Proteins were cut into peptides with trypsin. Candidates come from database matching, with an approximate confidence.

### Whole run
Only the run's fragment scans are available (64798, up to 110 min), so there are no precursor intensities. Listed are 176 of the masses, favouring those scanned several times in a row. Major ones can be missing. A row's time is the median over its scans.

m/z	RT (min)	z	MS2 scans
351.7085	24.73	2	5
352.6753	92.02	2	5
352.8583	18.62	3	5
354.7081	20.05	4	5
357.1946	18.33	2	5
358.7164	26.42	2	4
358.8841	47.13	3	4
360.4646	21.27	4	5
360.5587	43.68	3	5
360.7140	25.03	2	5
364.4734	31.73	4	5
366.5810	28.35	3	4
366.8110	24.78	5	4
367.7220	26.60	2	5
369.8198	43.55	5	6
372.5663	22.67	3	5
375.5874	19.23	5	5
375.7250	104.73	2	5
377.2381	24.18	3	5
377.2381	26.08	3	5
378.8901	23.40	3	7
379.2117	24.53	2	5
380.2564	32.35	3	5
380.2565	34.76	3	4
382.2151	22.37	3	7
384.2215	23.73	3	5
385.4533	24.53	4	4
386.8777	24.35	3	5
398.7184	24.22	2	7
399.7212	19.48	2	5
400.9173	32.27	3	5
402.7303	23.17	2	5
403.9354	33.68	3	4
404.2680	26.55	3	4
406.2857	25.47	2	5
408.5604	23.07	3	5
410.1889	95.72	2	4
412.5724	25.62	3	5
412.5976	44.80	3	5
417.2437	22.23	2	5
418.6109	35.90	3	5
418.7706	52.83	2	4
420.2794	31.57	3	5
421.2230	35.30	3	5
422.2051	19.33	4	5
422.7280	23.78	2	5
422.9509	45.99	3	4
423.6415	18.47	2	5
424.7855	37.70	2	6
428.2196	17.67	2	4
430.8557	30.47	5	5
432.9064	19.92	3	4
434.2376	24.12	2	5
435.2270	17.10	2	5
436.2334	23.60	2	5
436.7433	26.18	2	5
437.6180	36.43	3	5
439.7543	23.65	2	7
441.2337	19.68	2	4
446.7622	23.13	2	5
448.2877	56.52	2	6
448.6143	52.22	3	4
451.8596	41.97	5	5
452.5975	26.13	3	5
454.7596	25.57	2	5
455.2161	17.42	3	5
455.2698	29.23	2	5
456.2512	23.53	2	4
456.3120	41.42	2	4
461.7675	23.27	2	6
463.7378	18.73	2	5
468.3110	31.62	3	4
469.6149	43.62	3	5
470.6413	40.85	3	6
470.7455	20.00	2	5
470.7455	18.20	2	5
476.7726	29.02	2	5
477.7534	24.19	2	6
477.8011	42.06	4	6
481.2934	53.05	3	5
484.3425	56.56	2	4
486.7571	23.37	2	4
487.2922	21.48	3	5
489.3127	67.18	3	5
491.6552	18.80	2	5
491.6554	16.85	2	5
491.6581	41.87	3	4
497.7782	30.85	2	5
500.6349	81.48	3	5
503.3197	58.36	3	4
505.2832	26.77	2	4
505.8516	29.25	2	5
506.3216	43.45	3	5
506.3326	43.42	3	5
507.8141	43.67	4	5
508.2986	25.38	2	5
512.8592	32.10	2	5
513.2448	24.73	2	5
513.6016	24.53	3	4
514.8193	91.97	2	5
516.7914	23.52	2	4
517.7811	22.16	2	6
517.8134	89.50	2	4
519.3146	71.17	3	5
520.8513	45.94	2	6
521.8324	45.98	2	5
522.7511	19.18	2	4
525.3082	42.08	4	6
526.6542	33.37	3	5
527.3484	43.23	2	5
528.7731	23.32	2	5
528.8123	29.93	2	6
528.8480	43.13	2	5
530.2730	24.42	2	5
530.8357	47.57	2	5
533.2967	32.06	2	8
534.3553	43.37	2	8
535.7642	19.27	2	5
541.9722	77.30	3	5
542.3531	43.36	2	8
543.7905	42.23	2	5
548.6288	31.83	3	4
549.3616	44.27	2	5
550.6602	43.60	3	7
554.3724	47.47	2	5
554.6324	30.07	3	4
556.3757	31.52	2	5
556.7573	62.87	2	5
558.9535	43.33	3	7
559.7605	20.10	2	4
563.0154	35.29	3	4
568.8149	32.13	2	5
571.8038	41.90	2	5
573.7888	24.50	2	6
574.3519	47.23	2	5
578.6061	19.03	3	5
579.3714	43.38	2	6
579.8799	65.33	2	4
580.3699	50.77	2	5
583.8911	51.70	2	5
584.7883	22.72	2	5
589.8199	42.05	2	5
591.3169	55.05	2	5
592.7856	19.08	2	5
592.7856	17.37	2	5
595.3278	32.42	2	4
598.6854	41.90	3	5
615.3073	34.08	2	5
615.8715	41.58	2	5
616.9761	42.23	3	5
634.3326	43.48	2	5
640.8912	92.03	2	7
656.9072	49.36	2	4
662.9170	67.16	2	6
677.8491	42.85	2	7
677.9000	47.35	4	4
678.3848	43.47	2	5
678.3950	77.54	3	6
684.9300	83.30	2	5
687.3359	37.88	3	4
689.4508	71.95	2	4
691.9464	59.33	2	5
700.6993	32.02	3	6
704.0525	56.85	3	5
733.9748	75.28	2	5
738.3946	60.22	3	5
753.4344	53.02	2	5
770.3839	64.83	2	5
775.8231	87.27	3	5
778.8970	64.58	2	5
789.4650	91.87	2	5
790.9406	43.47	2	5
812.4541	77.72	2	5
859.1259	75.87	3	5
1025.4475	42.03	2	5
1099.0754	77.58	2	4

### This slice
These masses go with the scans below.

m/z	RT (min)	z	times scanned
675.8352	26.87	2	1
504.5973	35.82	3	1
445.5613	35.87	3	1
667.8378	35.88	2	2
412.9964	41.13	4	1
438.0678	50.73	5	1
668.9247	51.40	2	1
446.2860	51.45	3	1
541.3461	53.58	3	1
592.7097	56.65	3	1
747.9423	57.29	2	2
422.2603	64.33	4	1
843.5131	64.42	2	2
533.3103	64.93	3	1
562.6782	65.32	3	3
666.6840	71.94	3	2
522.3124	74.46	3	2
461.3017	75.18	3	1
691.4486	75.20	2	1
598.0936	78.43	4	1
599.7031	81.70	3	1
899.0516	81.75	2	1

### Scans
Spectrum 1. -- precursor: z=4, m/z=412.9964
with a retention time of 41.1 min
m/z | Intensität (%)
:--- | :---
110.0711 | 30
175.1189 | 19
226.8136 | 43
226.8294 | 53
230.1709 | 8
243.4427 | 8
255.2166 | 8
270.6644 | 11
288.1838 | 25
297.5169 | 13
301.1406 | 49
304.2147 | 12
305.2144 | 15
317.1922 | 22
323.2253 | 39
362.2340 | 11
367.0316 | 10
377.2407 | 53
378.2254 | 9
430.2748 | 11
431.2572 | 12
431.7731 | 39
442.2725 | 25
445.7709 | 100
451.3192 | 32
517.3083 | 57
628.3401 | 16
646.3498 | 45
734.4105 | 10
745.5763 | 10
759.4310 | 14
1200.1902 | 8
Match: no confident match

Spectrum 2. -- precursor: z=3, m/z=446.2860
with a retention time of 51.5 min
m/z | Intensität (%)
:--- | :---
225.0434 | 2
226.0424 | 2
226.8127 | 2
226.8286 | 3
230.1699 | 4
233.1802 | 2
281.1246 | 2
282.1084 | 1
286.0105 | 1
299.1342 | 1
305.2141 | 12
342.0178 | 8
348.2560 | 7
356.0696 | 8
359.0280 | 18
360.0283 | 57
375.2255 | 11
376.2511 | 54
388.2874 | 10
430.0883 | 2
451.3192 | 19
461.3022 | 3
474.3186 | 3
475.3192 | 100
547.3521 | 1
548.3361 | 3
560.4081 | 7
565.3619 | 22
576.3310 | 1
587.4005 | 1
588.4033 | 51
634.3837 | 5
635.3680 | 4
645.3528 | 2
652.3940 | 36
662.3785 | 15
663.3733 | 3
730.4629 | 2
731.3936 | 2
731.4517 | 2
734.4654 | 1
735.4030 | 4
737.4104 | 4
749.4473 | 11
Match: (tmtpro)-AVLPSNK(tmtpro) - secure, 99%
Identified fragments: 451.3192 y1, 565.3619 y2, 652.3940 y3, 749.4473 y4, 375.2255 y4++, 376.2511 b1, 475.3192 b2, 588.4033 b3, 547.3521 y2-H2O, 548.3361 y2-NH3, 634.3837 y3-H2O, 635.3680 y3-NH3, 348.2560 a1, 560.4081 a3, 281.1246 int PSN-H2O, 299.1342 int PSN, 305.2141 intact tag

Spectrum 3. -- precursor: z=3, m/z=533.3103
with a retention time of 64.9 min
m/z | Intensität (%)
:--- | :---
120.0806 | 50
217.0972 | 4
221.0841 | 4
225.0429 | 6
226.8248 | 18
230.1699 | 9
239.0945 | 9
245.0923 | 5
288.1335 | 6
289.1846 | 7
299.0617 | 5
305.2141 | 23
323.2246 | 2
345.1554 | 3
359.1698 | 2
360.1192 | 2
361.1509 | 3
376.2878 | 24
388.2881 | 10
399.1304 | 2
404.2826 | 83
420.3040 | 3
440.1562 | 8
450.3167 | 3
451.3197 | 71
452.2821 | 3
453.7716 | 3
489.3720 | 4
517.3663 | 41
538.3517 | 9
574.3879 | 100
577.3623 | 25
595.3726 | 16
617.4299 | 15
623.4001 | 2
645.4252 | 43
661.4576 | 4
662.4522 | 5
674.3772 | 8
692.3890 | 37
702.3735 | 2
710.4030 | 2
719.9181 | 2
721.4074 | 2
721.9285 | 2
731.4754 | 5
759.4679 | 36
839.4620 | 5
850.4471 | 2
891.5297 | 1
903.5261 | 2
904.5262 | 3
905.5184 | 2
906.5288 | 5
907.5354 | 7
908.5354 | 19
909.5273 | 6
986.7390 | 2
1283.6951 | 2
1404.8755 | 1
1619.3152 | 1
Match: unidentified

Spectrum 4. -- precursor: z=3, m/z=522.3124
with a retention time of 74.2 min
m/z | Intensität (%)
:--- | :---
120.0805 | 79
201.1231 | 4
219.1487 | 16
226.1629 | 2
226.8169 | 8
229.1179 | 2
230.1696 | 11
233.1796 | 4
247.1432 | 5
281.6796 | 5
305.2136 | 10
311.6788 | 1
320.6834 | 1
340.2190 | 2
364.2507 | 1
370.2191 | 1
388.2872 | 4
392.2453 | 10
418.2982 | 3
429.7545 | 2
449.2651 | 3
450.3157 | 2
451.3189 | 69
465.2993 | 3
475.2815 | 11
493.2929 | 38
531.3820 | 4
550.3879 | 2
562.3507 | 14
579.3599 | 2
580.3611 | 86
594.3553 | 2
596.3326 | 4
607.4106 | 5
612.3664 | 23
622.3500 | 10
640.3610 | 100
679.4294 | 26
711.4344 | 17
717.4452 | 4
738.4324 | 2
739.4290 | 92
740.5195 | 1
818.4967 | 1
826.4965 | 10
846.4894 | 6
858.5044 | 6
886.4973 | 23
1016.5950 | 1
Match: (tmtpro)-STFVFVEK(tmtpro) - secure, 99%
Identified fragments: 451.3189 y1, 226.1629 y1++, 580.3611 y2, 679.4294 y3, 340.2190 y3++, 826.4965 y4, 392.2453 b1, 493.2929 b2, 640.3610 b3, 739.4290 b4, 886.4973 b5, 562.3507 y2-H2O, 281.6796 y2-H2O++, 475.2815 b2-H2O, 622.3500 b3-H2O, 364.2507 a1, 465.2993 a2, 612.3664 a3, 711.4344 a4, 858.5044 a5, 201.1231 int VE-CO, 219.1487 int FV-CO, 229.1179 int VE, 247.1432 int FV, 120.0805 immonium F, 305.2136 intact tag

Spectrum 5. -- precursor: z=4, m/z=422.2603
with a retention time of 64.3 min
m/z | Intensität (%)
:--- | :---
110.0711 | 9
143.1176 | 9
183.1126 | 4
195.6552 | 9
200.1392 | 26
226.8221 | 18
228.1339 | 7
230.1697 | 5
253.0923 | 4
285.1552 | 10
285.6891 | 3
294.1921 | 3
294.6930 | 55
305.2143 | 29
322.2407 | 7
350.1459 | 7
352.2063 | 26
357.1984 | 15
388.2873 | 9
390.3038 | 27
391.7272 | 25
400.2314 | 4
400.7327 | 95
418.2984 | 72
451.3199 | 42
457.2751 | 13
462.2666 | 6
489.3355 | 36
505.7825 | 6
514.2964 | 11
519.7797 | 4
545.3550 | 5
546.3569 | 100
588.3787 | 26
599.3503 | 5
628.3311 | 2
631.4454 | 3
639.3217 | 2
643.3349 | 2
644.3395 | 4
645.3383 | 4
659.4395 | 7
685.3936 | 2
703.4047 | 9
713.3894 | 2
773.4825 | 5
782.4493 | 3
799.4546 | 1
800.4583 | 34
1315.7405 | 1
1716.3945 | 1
Match: (tmtpro)-IAGINIPDHK(tmtpro) - secure, 99%
Identified fragments: 451.3199 y1, 588.3787 y2, 294.6930 y2++, 703.4047 y3, 352.2063 y3++, 800.4583 y4, 400.7327 y4++, 457.2751 y5++, 514.2964 y6++, 599.3503 y8++, 418.2984 b1, 489.3355 b2, 546.3569 b3, 659.4395 b4, 773.4825 b5, 685.3936 y3-H2O, 782.4493 y4-H2O, 391.7272 y4-H2O++, 505.7825 y6-NH3++, 390.3038 a1, 631.4454 a4, 200.1392 int IN-CO, 228.1339 int IN, 253.0923 int DH, 285.1552 int GIN, 350.1459 int PDH, 110.0711 immonium H, 305.2143 intact tag

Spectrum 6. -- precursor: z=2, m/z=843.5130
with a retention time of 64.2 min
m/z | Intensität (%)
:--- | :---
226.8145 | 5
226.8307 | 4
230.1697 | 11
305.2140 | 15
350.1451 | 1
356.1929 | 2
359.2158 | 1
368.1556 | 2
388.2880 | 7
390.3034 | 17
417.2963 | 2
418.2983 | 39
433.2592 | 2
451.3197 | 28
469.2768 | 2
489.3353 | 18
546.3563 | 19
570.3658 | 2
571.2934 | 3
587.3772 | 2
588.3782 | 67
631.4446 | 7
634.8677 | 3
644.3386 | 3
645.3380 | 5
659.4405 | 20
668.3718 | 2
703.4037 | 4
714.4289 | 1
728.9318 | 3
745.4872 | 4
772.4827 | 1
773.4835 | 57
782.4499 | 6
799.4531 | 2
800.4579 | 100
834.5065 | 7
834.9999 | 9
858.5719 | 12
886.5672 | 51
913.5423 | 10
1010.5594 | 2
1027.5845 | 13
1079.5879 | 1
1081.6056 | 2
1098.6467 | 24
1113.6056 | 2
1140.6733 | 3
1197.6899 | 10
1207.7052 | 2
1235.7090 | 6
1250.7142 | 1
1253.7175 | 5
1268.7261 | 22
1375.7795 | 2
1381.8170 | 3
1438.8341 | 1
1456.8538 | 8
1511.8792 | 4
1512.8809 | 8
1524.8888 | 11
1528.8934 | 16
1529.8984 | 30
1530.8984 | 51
Same neutral mass as scan 5, in a different charge state and at about the same time. The peaks in common include scan 5's b2, b3, b4, b5, y1, y2, y3 and y4.
Match: (tmtpro)-IAGINIPDHK(tmtpro) - secure, 99%
Identified fragments: 451.3197 y1, 588.3782 y2, 703.4037 y3, 800.4579 y4, 913.5423 y5, 1027.5845 y6, 1140.6733 y7, 1197.6899 y8, 1268.7261 y9, 634.8677 y9++, 418.2983 b1, 489.3353 b2, 546.3563 b3, 659.4405 b4, 773.4835 b5, 886.5672 b6, 1098.6467 b8, 1235.7090 b9, 570.3658 y2-H2O, 782.4499 y4-H2O, 1010.5594 y6-NH3, 1250.7142 y9-H2O, 390.3034 a1, 631.4446 a4, 745.4872 a5, 858.5719 a6, 1207.7052 a9, 834.5065 precursor-H2O++, 834.9999 precursor-NH3++, 350.1451 int PDH, 356.1929 int AGIN, 305.2140 intact tag

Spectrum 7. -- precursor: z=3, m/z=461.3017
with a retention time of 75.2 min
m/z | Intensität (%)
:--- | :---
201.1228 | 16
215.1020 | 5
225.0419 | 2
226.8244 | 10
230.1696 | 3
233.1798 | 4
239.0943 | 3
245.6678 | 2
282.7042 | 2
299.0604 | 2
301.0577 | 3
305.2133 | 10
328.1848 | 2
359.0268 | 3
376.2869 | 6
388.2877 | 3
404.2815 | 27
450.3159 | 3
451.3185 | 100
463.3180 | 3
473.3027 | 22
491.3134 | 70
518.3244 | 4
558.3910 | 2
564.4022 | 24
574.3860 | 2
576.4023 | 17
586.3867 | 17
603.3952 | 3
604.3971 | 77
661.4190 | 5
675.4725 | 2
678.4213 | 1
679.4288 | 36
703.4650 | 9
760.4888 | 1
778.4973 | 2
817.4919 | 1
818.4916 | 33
Match: (tmtpro)-VSLVDLK(tmtpro) - secure, 98%
Identified fragments: 451.3185 y1, 564.4022 y2, 282.7042 y2++, 679.4288 y3, 778.4973 y4, 404.2815 b1, 491.3134 b2, 604.3971 b3, 703.4650 b4, 818.4916 b5, 661.4190 y3-H2O, 760.4888 y4-H2O, 473.3027 b2-H2O, 586.3867 b3-H2O, 376.2869 a1, 463.3180 a2, 576.4023 a3, 675.4725 a4, 201.1228 int SL, 215.1020 int VD, 328.1848 int LVD, 305.2133 intact tag

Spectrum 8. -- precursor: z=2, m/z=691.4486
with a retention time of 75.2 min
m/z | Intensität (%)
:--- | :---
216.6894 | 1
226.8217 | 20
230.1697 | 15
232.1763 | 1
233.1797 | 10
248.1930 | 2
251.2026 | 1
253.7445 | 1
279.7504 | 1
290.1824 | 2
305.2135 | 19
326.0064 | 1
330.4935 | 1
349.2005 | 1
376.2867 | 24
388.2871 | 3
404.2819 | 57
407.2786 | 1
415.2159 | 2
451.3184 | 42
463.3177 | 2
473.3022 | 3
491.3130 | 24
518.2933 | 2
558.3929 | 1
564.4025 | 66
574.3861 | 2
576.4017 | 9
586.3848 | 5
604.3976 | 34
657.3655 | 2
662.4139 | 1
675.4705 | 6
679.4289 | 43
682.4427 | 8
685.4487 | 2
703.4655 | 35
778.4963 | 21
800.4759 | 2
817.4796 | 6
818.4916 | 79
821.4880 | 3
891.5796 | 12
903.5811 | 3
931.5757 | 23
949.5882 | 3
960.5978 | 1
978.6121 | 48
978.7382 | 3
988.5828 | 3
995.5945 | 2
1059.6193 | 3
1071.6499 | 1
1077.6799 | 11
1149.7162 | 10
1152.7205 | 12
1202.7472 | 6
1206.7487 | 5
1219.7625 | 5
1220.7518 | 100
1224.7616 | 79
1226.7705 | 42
The same neutral mass as scan 7, at another charge and at about the same time. The peaks in common include scan 7's b2, b3, b4, b5, y1, y2, y3 and y4.
Match: (tmtpro)-VSLVDLK(tmtpro) - secure, 99%
Identified fragments: 451.3184 y1, 564.4025 y2, 679.4289 y3, 778.4963 y4, 891.5796 y5, 978.6121 y6, 404.2819 b1, 491.3130 b2, 604.3976 b3, 703.4655 b4, 818.4916 b5, 931.5757 b6, 960.5978 y6-H2O, 473.3022 b2-H2O, 586.3848 b3-H2O, 685.4487 b4-H2O, 800.4759 b5-H2O, 376.2867 a1, 463.3177 a2, 576.4017 a3, 675.4705 a4, 903.5811 a6, 682.4427 precursor-H2O++, 415.2159 int SLVD, 305.2135 intact tag

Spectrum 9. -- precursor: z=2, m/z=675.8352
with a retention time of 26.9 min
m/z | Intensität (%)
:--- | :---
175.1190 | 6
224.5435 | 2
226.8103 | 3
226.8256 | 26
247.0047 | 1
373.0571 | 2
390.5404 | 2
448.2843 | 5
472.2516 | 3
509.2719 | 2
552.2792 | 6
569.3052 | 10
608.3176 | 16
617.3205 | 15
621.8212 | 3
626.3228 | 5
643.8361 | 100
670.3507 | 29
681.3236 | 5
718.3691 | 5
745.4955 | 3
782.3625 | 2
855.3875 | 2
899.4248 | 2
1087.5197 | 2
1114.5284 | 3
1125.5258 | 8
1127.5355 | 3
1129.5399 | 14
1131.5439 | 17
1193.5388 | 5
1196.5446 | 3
Match: (tmtpro)-M(ox)NDTPPAER - secure, 99%
Identified fragments: 175.1190 y1, 472.2516 y4, 569.3052 y5, 670.3507 y6, 899.4248 y8, 681.3236 b3, 782.3625 b4, 552.2792 y5-NH3, 617.3205 b3-CH4SO, 718.3691 b4-CH4SO, 643.8361 precursor-CH4SO++

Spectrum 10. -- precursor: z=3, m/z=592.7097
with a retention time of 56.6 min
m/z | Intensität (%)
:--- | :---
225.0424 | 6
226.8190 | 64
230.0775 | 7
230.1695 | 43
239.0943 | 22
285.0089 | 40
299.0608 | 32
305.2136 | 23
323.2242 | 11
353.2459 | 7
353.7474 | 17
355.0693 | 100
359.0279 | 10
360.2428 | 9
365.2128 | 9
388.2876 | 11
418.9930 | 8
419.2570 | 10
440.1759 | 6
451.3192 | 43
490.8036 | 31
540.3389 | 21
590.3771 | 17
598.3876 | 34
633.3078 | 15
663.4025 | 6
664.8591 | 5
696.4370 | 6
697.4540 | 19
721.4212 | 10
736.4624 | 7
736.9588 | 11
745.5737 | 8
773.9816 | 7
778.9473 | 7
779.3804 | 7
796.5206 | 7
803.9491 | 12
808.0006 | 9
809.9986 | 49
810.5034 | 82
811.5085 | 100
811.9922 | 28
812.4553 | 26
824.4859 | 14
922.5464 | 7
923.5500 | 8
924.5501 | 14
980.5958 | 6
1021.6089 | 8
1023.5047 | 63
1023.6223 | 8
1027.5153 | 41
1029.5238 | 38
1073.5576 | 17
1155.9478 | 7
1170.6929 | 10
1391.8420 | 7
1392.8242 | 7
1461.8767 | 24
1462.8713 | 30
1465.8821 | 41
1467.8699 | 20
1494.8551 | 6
Match: (tmtpro)-NK(tmtpro)EVVFK(tmtpro) - probable, 90%
Identified fragments: 451.3192 y1, 598.3876 y2, 697.4540 y3, 796.5206 y4, 419.2570 b1, 980.5958 b3, 490.8036 b3++, 540.3389 b4++, 663.4025 b6++, 305.2136 intact tag

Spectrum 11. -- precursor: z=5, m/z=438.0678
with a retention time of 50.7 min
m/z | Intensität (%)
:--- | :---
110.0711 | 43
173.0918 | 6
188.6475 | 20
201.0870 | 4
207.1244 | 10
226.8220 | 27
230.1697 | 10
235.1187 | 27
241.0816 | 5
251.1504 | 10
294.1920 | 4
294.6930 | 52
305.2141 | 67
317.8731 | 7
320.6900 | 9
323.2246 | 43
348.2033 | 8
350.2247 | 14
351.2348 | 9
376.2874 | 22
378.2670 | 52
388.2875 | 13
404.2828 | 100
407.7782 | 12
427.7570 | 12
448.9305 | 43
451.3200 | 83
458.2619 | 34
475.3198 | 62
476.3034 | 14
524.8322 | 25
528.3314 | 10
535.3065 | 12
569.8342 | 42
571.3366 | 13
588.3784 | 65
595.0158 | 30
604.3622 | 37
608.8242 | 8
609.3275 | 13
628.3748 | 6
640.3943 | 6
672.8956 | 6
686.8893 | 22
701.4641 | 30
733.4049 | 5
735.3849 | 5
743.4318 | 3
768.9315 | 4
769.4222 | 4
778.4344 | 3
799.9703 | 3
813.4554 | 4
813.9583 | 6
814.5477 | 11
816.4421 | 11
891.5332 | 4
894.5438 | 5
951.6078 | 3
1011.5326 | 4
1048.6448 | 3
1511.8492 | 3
Match: NVMNRPDIK(tmtpro)ILHK(tmtpro) - uncertain, 60% / another sequence or form - uncertain, 40%
Identified fragments: 451.3200 y1, 588.3784 y2, 294.6930 y2++, 701.4641 y3, 351.2348 y3++, 814.5477 y4, 407.7782 y4++, 686.8893 b9++, 458.2619 b9+++, 743.4318 b10++, 799.9703 b11++, 110.0711 immonium H, 305.2141 intact tag

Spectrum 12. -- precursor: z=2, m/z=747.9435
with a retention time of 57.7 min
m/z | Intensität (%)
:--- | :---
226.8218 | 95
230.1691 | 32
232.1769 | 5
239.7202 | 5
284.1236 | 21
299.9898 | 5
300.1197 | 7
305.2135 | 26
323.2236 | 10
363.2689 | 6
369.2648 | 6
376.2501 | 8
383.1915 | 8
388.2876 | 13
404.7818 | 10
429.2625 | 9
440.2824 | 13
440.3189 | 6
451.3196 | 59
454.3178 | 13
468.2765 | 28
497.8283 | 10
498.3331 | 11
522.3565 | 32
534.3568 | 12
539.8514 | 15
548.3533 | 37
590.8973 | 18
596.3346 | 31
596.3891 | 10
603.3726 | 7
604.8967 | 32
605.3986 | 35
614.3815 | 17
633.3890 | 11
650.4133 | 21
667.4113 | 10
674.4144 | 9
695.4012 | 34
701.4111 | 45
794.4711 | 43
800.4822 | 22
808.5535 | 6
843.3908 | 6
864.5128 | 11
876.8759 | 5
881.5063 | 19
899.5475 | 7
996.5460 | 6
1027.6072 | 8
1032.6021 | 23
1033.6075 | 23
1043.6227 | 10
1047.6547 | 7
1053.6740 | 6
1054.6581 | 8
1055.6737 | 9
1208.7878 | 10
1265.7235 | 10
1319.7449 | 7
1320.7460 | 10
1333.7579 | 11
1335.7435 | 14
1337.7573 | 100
Match: (tmtpro)-YQVVSYK(tmtpro) - secure, 99%
Identified fragments: 451.3196 y1, 614.3815 y2, 701.4111 y3, 800.4822 y4, 899.5475 y5, 1027.6072 y6, 468.2765 b1, 596.3346 b2, 695.4012 b3, 794.4711 b4, 881.5063 b5, 440.2824 a1, 667.4113 a3, 305.2135 intact tag
Probable second peptide in the scan: (tmtpro)-K(tmtpro)AVSTLPADVQAK(tmtpro) (3+), giving 522.3565 y2, 650.4133 y3, 808.5535 b2, 864.5128 y5, 1032.6021 y7, 1208.7878 b6, 1333.7579 y10

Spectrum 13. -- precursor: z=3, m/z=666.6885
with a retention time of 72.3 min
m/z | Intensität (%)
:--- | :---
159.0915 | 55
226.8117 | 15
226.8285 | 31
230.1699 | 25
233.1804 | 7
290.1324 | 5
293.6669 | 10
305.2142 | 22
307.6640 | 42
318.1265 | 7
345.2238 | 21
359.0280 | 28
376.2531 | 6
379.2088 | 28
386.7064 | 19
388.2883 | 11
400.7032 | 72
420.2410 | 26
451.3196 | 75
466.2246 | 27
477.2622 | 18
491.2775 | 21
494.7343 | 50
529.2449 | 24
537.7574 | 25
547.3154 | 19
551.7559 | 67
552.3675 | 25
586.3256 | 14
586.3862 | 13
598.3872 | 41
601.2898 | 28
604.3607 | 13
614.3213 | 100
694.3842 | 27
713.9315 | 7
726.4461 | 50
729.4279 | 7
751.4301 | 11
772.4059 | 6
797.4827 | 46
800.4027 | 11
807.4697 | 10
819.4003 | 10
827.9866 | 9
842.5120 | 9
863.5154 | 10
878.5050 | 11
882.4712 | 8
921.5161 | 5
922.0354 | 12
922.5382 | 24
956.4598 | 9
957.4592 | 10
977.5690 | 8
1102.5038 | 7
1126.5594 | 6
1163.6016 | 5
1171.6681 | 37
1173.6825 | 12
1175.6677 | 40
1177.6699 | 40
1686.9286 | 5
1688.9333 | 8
Match: (tmtpro)-N(deam)GHWMGNVAGAFK(tmtpro) - secure, 99%
Identified fragments: 451.3196 y1, 598.3872 y2, 726.4461 y4, 797.4827 y5, 420.2410 b1, 477.2622 b2, 614.3213 b3, 307.6640 b3++, 800.4027 b4, 400.7032 b4++, 466.2246 b5++, 494.7343 b6++, 1102.5038 b7, 551.7559 b7++, 601.2898 b8++, 586.3256 a3, 772.4059 a4, 290.1324 int WM-CO, 318.1265 int WM, 159.0915 immonium W, 305.2142 intact tag

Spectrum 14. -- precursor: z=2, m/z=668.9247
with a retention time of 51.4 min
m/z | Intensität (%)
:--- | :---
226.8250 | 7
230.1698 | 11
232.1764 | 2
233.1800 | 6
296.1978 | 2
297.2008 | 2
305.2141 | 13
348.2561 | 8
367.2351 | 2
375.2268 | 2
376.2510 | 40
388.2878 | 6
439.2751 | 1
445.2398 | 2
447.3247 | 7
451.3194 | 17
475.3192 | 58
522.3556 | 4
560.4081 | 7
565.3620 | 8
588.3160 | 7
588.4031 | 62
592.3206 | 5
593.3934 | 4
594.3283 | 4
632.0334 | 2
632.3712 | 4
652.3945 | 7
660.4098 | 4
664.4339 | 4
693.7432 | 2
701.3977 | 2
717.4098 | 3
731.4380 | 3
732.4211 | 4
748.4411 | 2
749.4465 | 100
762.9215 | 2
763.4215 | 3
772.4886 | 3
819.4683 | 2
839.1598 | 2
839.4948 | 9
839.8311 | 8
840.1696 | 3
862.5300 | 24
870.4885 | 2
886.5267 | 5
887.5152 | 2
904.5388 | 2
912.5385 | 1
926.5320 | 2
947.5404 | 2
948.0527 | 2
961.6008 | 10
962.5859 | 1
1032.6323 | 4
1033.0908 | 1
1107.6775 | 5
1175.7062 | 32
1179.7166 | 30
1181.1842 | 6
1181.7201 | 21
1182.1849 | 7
Same neutral mass as scan 2, in a different charge state and at about the same time. The peaks in common include scan 2's b1, b2, b3, y1, y2, y3, y4 and y4++.
Match: (tmtpro)-AVLPSNK(tmtpro) - secure, 99%
Identified fragments: 451.3194 y1, 565.3620 y2, 652.3945 y3, 749.4465 y4, 375.2268 y4++, 862.5300 y5, 961.6008 y6, 376.2510 b1, 475.3192 b2, 588.4031 b3, 772.4886 b5, 886.5267 b6, 731.4380 y4-H2O, 732.4211 y4-NH3, 348.2561 a1, 447.3247 a2, 560.4081 a3, 660.4098 precursor-NH3++, 305.2141 intact tag

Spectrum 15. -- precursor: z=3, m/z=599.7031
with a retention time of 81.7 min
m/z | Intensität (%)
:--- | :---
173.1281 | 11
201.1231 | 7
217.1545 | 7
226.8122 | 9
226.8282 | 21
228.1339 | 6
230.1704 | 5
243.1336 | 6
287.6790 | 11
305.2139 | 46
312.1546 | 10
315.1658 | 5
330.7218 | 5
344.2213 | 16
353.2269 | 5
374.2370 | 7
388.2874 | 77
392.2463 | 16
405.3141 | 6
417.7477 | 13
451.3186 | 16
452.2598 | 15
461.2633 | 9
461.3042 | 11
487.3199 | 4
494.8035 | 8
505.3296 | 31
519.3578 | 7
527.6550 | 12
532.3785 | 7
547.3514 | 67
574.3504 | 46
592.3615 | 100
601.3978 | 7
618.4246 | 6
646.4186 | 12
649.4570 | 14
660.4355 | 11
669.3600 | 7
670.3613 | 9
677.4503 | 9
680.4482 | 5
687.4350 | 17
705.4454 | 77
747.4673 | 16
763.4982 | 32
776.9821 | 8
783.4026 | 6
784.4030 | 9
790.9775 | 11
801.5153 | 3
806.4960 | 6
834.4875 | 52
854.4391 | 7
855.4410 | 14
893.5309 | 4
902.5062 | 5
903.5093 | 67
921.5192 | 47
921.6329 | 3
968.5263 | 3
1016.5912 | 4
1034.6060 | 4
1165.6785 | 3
Match: (tmtpro)-SISLESINK(tmtpro)VV - secure, 99%
Identified fragments: 217.1545 y2, 649.4570 y3, 763.4982 y4, 392.2463 b1, 505.3296 b2, 592.3615 b3, 705.4454 b4, 834.4875 b5, 921.5192 b6, 1034.6060 b7, 790.9775 b9++, 487.3199 b2-H2O, 574.3504 b3-H2O, 687.4350 b4-H2O, 903.5093 b6-H2O, 1016.5912 b7-H2O, 677.4503 a4, 806.4960 a5, 893.5309 a6, 173.1281 int IS-CO, 201.1231 int IS, 228.1339 int IN, 243.1336 int LE, 315.1658 int SIN, 519.3578 int NK(tmtpro)-CO, 532.3785 int K(tmtpro)V, 547.3514 int NK(tmtpro), 646.4186 int NK(tmtpro)V, 660.4355 int INK(tmtpro), 747.4673 int SINK(tmtpro), 305.2139 intact tag

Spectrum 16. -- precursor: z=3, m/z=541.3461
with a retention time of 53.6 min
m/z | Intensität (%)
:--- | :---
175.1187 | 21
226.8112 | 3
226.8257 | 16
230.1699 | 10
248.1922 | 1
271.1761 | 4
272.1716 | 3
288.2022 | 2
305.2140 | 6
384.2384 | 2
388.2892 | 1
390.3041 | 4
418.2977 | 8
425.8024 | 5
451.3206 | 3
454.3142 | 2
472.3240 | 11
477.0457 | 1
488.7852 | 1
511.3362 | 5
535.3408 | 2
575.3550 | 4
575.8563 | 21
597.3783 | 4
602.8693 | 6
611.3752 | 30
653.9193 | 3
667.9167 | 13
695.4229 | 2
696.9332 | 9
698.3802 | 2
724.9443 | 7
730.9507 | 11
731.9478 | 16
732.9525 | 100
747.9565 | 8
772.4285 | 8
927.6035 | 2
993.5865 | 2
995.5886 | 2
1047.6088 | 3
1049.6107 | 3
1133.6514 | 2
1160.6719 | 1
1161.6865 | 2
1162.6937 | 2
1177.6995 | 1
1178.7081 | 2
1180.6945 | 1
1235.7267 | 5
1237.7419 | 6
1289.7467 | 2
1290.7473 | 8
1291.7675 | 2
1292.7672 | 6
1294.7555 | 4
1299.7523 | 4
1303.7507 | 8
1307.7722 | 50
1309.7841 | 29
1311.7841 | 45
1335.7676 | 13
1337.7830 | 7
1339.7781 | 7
Match: (tmtpro)-IK(tmtpro)GNEAILR - secure, 99%
Identified fragments: 175.1187 y1, 288.2022 y2, 472.3240 y4, 772.4285 y7, 602.8693 y8++, 418.2977 b1, 425.8024 b2++, 454.3142 b3++, 511.3362 b4++, 575.8563 b5++, 611.3752 b6++, 667.9167 b7++, 271.1761 y2-NH3, 698.3802 y6-NH3, 390.3041 a1, 535.3408 precursor-H2O+++, 305.2140 intact tag

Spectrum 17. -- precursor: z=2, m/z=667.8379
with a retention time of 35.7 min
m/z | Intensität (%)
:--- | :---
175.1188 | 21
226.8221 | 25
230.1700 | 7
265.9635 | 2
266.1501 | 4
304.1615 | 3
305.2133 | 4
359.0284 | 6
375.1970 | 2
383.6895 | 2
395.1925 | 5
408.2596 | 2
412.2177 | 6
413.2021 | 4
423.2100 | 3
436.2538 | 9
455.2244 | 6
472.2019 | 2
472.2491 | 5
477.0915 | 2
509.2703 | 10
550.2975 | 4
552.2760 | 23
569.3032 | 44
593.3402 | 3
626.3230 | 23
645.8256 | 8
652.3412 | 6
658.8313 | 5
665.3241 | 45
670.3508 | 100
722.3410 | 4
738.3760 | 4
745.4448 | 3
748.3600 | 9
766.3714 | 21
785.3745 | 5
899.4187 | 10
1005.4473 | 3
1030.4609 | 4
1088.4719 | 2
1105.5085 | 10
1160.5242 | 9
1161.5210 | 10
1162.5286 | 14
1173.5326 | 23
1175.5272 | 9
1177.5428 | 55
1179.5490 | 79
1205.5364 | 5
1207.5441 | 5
Compared with scan 9, this peptide measures about 15.99 Da lighter. Shared peaks include scan 9's y1, y4, y5, y6 and y8. Moved by the same mass: scan 9's b3 to 665.3241, b4 to 766.3714.
Match: (tmtpro)-MNDTPPAER - secure, 99%
Identified fragments: 175.1188 y1, 304.1615 y2, 375.1970 y3, 472.2491 y4, 569.3032 y5, 670.3508 y6, 785.3745 y7, 899.4187 y8, 436.2538 b1, 550.2975 b2, 665.3241 b3, 766.3714 b4, 455.2244 y4-NH3, 552.2760 y5-NH3, 652.3412 y6-H2O, 748.3600 b4-H2O, 408.2596 a1, 738.3760 a4, 658.8313 precursor-H2O++, 266.1501 int PPA, 395.1925 int PPAE, 305.2133 intact tag

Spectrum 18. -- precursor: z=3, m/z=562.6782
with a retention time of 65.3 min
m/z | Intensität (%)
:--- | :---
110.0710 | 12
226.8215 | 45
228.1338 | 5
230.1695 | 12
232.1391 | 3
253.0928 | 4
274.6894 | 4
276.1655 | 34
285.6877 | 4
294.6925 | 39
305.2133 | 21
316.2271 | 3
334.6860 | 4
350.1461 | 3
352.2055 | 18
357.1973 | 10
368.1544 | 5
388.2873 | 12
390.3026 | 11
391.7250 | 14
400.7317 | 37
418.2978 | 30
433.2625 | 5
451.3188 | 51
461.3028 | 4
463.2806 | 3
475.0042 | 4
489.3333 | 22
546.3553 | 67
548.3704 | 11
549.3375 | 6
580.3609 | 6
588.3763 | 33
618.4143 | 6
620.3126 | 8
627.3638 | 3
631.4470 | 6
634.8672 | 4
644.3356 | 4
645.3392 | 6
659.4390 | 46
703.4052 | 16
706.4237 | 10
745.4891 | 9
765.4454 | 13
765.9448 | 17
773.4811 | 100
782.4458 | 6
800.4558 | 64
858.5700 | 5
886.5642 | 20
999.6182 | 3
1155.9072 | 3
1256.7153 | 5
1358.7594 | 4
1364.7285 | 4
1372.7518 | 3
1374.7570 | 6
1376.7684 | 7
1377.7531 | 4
The same neutral mass as scan 5, at another charge. The peaks in common include that scan's b5, y1, y2, y2++, y3, y3++, y4 and y4++.
Match: (tmtpro)-IAGINIPDHK(tmtpro) - secure, 99%
Identified fragments: 451.3188 y1, 588.3763 y2, 294.6925 y2++, 703.4052 y3, 352.2055 y3++, 800.4558 y4, 400.7317 y4++, 634.8672 y9++, 418.2978 b1, 489.3333 b2, 546.3553 b3, 659.4390 b4, 773.4811 b5, 886.5642 b6, 782.4458 y4-H2O, 391.7250 y4-H2O++, 390.3026 a1, 631.4470 a4, 745.4891 a5, 858.5700 a6, 228.1338 int IN, 253.0928 int DH, 350.1461 int PDH, 110.0710 immonium H, 305.2133 intact tag

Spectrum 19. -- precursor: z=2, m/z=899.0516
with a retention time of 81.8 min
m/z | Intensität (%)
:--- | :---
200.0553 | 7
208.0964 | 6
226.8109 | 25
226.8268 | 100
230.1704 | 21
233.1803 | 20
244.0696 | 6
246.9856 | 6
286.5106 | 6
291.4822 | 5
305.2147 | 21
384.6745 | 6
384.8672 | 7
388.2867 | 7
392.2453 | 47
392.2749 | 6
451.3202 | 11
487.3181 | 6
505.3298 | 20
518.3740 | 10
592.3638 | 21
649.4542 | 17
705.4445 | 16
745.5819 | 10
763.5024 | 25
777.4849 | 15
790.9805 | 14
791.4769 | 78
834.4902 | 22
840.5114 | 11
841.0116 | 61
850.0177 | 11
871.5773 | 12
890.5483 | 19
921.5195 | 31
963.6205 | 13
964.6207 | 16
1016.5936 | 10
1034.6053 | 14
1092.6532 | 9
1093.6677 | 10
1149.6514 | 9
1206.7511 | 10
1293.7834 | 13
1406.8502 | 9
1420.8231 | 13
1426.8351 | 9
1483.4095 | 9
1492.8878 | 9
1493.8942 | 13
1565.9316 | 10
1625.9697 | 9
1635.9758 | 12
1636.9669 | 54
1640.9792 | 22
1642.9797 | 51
The same neutral mass as scan 15, at another charge and at about the same time. Shared peaks include that scan's b3, b4, b5, b6, b7, b9++, y3 and y4.
Match: (tmtpro)-SISLESINK(tmtpro)VV - secure, 99%
Identified fragments: 649.4542 y3, 763.5024 y4, 963.6205 y6, 1092.6532 y7, 392.2453 b1, 505.3298 b2, 592.3638 b3, 705.4445 b4, 834.4902 b5, 921.5195 b6, 1034.6053 b7, 790.9805 b9++, 840.5114 b10++, 487.3181 b2-H2O, 1016.5936 b7-H2O, 890.5483 precursor-NH3++, 305.2147 intact tag

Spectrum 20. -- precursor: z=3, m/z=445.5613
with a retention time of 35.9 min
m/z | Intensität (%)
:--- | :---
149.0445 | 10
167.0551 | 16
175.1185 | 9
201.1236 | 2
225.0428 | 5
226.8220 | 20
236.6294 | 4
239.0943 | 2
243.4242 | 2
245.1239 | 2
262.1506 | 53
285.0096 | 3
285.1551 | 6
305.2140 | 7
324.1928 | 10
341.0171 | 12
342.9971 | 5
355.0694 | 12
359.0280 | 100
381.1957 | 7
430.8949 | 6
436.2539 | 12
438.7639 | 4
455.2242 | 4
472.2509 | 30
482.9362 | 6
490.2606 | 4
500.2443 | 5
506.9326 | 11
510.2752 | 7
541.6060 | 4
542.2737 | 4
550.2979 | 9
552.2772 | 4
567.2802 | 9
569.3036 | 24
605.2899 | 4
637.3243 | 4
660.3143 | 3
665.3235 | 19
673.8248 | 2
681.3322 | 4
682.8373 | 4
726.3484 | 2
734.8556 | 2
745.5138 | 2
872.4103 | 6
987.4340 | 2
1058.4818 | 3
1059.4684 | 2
The same neutral mass as scan 17, at another charge and at about the same time. Shared peaks include scan 17's b1, b2, b3, y1, y4 and y5.
Match: (tmtpro)-MNDTPPAER - secure, 99%
Identified fragments: 175.1185 y1, 472.2509 y4, 236.6294 y4++, 569.3036 y5, 285.1551 y5++, 436.2539 b1, 550.2979 b2, 665.3235 b3, 455.2242 y4-NH3, 552.2772 y5-NH3, 637.3243 a3, 305.2140 intact tag

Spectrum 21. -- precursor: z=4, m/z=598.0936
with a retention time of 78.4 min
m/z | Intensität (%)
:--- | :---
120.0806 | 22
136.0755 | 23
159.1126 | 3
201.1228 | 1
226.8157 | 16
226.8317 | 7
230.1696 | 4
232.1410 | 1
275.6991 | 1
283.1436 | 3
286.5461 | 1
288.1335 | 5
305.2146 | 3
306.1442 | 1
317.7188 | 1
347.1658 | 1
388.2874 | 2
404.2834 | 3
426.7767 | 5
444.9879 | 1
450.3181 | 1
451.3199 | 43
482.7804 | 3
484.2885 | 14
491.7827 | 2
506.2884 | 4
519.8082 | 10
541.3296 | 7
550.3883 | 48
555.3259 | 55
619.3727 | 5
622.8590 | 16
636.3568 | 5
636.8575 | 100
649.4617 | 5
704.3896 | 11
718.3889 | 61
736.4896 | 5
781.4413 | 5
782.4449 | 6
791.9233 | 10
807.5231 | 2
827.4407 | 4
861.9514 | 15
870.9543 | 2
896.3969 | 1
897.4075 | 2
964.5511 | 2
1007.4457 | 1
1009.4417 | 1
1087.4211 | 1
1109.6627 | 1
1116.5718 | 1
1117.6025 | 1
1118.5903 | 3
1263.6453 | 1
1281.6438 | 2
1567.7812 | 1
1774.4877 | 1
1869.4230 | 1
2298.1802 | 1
Match: (tmtpro)-K(tmtpro)DDAAYYFASVVK(tmtpro) - secure, 99%
Identified fragments: 451.3199 y1, 550.3883 y2, 275.6991 y2++, 649.4617 y3, 736.4896 y4, 807.5231 y5, 426.7767 b2++, 484.2885 b3++, 519.8082 b4++, 555.3259 b5++, 636.8575 b6++, 718.3889 b7++, 791.9233 b8++, 827.4407 b9++, 870.9543 b10++, 861.9514 b10-H2O++, 306.1442 int AAY, 120.0806 immonium F, 136.0755 immonium Y, 305.2146 intact tag

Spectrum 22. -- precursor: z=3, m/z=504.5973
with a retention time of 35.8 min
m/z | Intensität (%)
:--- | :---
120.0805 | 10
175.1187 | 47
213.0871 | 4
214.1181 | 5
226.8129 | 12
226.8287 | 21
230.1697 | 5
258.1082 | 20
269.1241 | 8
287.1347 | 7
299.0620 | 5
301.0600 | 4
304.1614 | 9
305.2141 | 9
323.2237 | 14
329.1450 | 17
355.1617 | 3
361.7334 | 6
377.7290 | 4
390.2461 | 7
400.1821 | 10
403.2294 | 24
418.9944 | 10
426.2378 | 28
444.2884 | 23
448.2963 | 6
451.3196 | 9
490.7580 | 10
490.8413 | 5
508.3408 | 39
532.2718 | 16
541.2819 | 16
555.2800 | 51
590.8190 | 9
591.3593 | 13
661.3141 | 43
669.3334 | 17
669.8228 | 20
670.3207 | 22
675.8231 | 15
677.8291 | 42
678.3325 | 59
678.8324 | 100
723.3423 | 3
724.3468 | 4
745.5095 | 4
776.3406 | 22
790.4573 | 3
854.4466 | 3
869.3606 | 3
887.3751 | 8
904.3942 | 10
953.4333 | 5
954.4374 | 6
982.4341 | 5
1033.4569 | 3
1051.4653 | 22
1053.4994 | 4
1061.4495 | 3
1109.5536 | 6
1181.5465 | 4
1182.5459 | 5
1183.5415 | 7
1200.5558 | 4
Match: (tmtpro)-RFQDEEVQ(deam)R - secure, 99%
Identified fragments: 175.1187 y1, 304.1614 y2, 403.2294 y3, 532.2718 y4, 661.3141 y5, 776.3406 y6, 904.3942 y7, 1051.4653 y8, 426.2378 b4++, 490.7580 b5++, 1109.5536 b6, 555.2800 b6++, 669.3334 b8++, 287.1347 y2-NH3, 887.3751 y7-NH3, 1033.4569 y8-H2O, 591.3593 b2-NH3, 120.0805 immonium F, 305.2141 intact tag

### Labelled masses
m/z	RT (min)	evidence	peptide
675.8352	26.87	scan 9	(tmtpro)-M(ox)NDTPPAER
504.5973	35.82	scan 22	(tmtpro)-RFQDEEVQ(deam)R
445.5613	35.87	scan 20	(tmtpro)-MNDTPPAER
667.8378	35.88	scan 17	(tmtpro)-MNDTPPAER
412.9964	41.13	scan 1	no label
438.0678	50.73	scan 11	NVMNRPDIK(tmtpro)ILHK(tmtpro) (uncertain)
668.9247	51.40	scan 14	(tmtpro)-AVLPSNK(tmtpro)
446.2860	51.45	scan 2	(tmtpro)-AVLPSNK(tmtpro)
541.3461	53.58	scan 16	(tmtpro)-IK(tmtpro)GNEAILR
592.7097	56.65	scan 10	(tmtpro)-NK(tmtpro)EVVFK(tmtpro)
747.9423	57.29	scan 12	(tmtpro)-YQVVSYK(tmtpro)
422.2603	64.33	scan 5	(tmtpro)-IAGINIPDHK(tmtpro)
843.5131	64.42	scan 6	(tmtpro)-IAGINIPDHK(tmtpro)
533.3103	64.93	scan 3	no label
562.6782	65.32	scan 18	(tmtpro)-IAGINIPDHK(tmtpro)
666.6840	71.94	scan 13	(tmtpro)-N(deam)GHWMGNVAGAFK(tmtpro)
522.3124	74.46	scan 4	(tmtpro)-STFVFVEK(tmtpro)
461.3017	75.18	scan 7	(tmtpro)-VSLVDLK(tmtpro)
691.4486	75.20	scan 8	(tmtpro)-VSLVDLK(tmtpro)
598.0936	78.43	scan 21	(tmtpro)-K(tmtpro)DDAAYYFASVVK(tmtpro)
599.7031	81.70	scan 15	(tmtpro)-SISLESINK(tmtpro)VV
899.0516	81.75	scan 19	(tmtpro)-SISLESINK(tmtpro)VV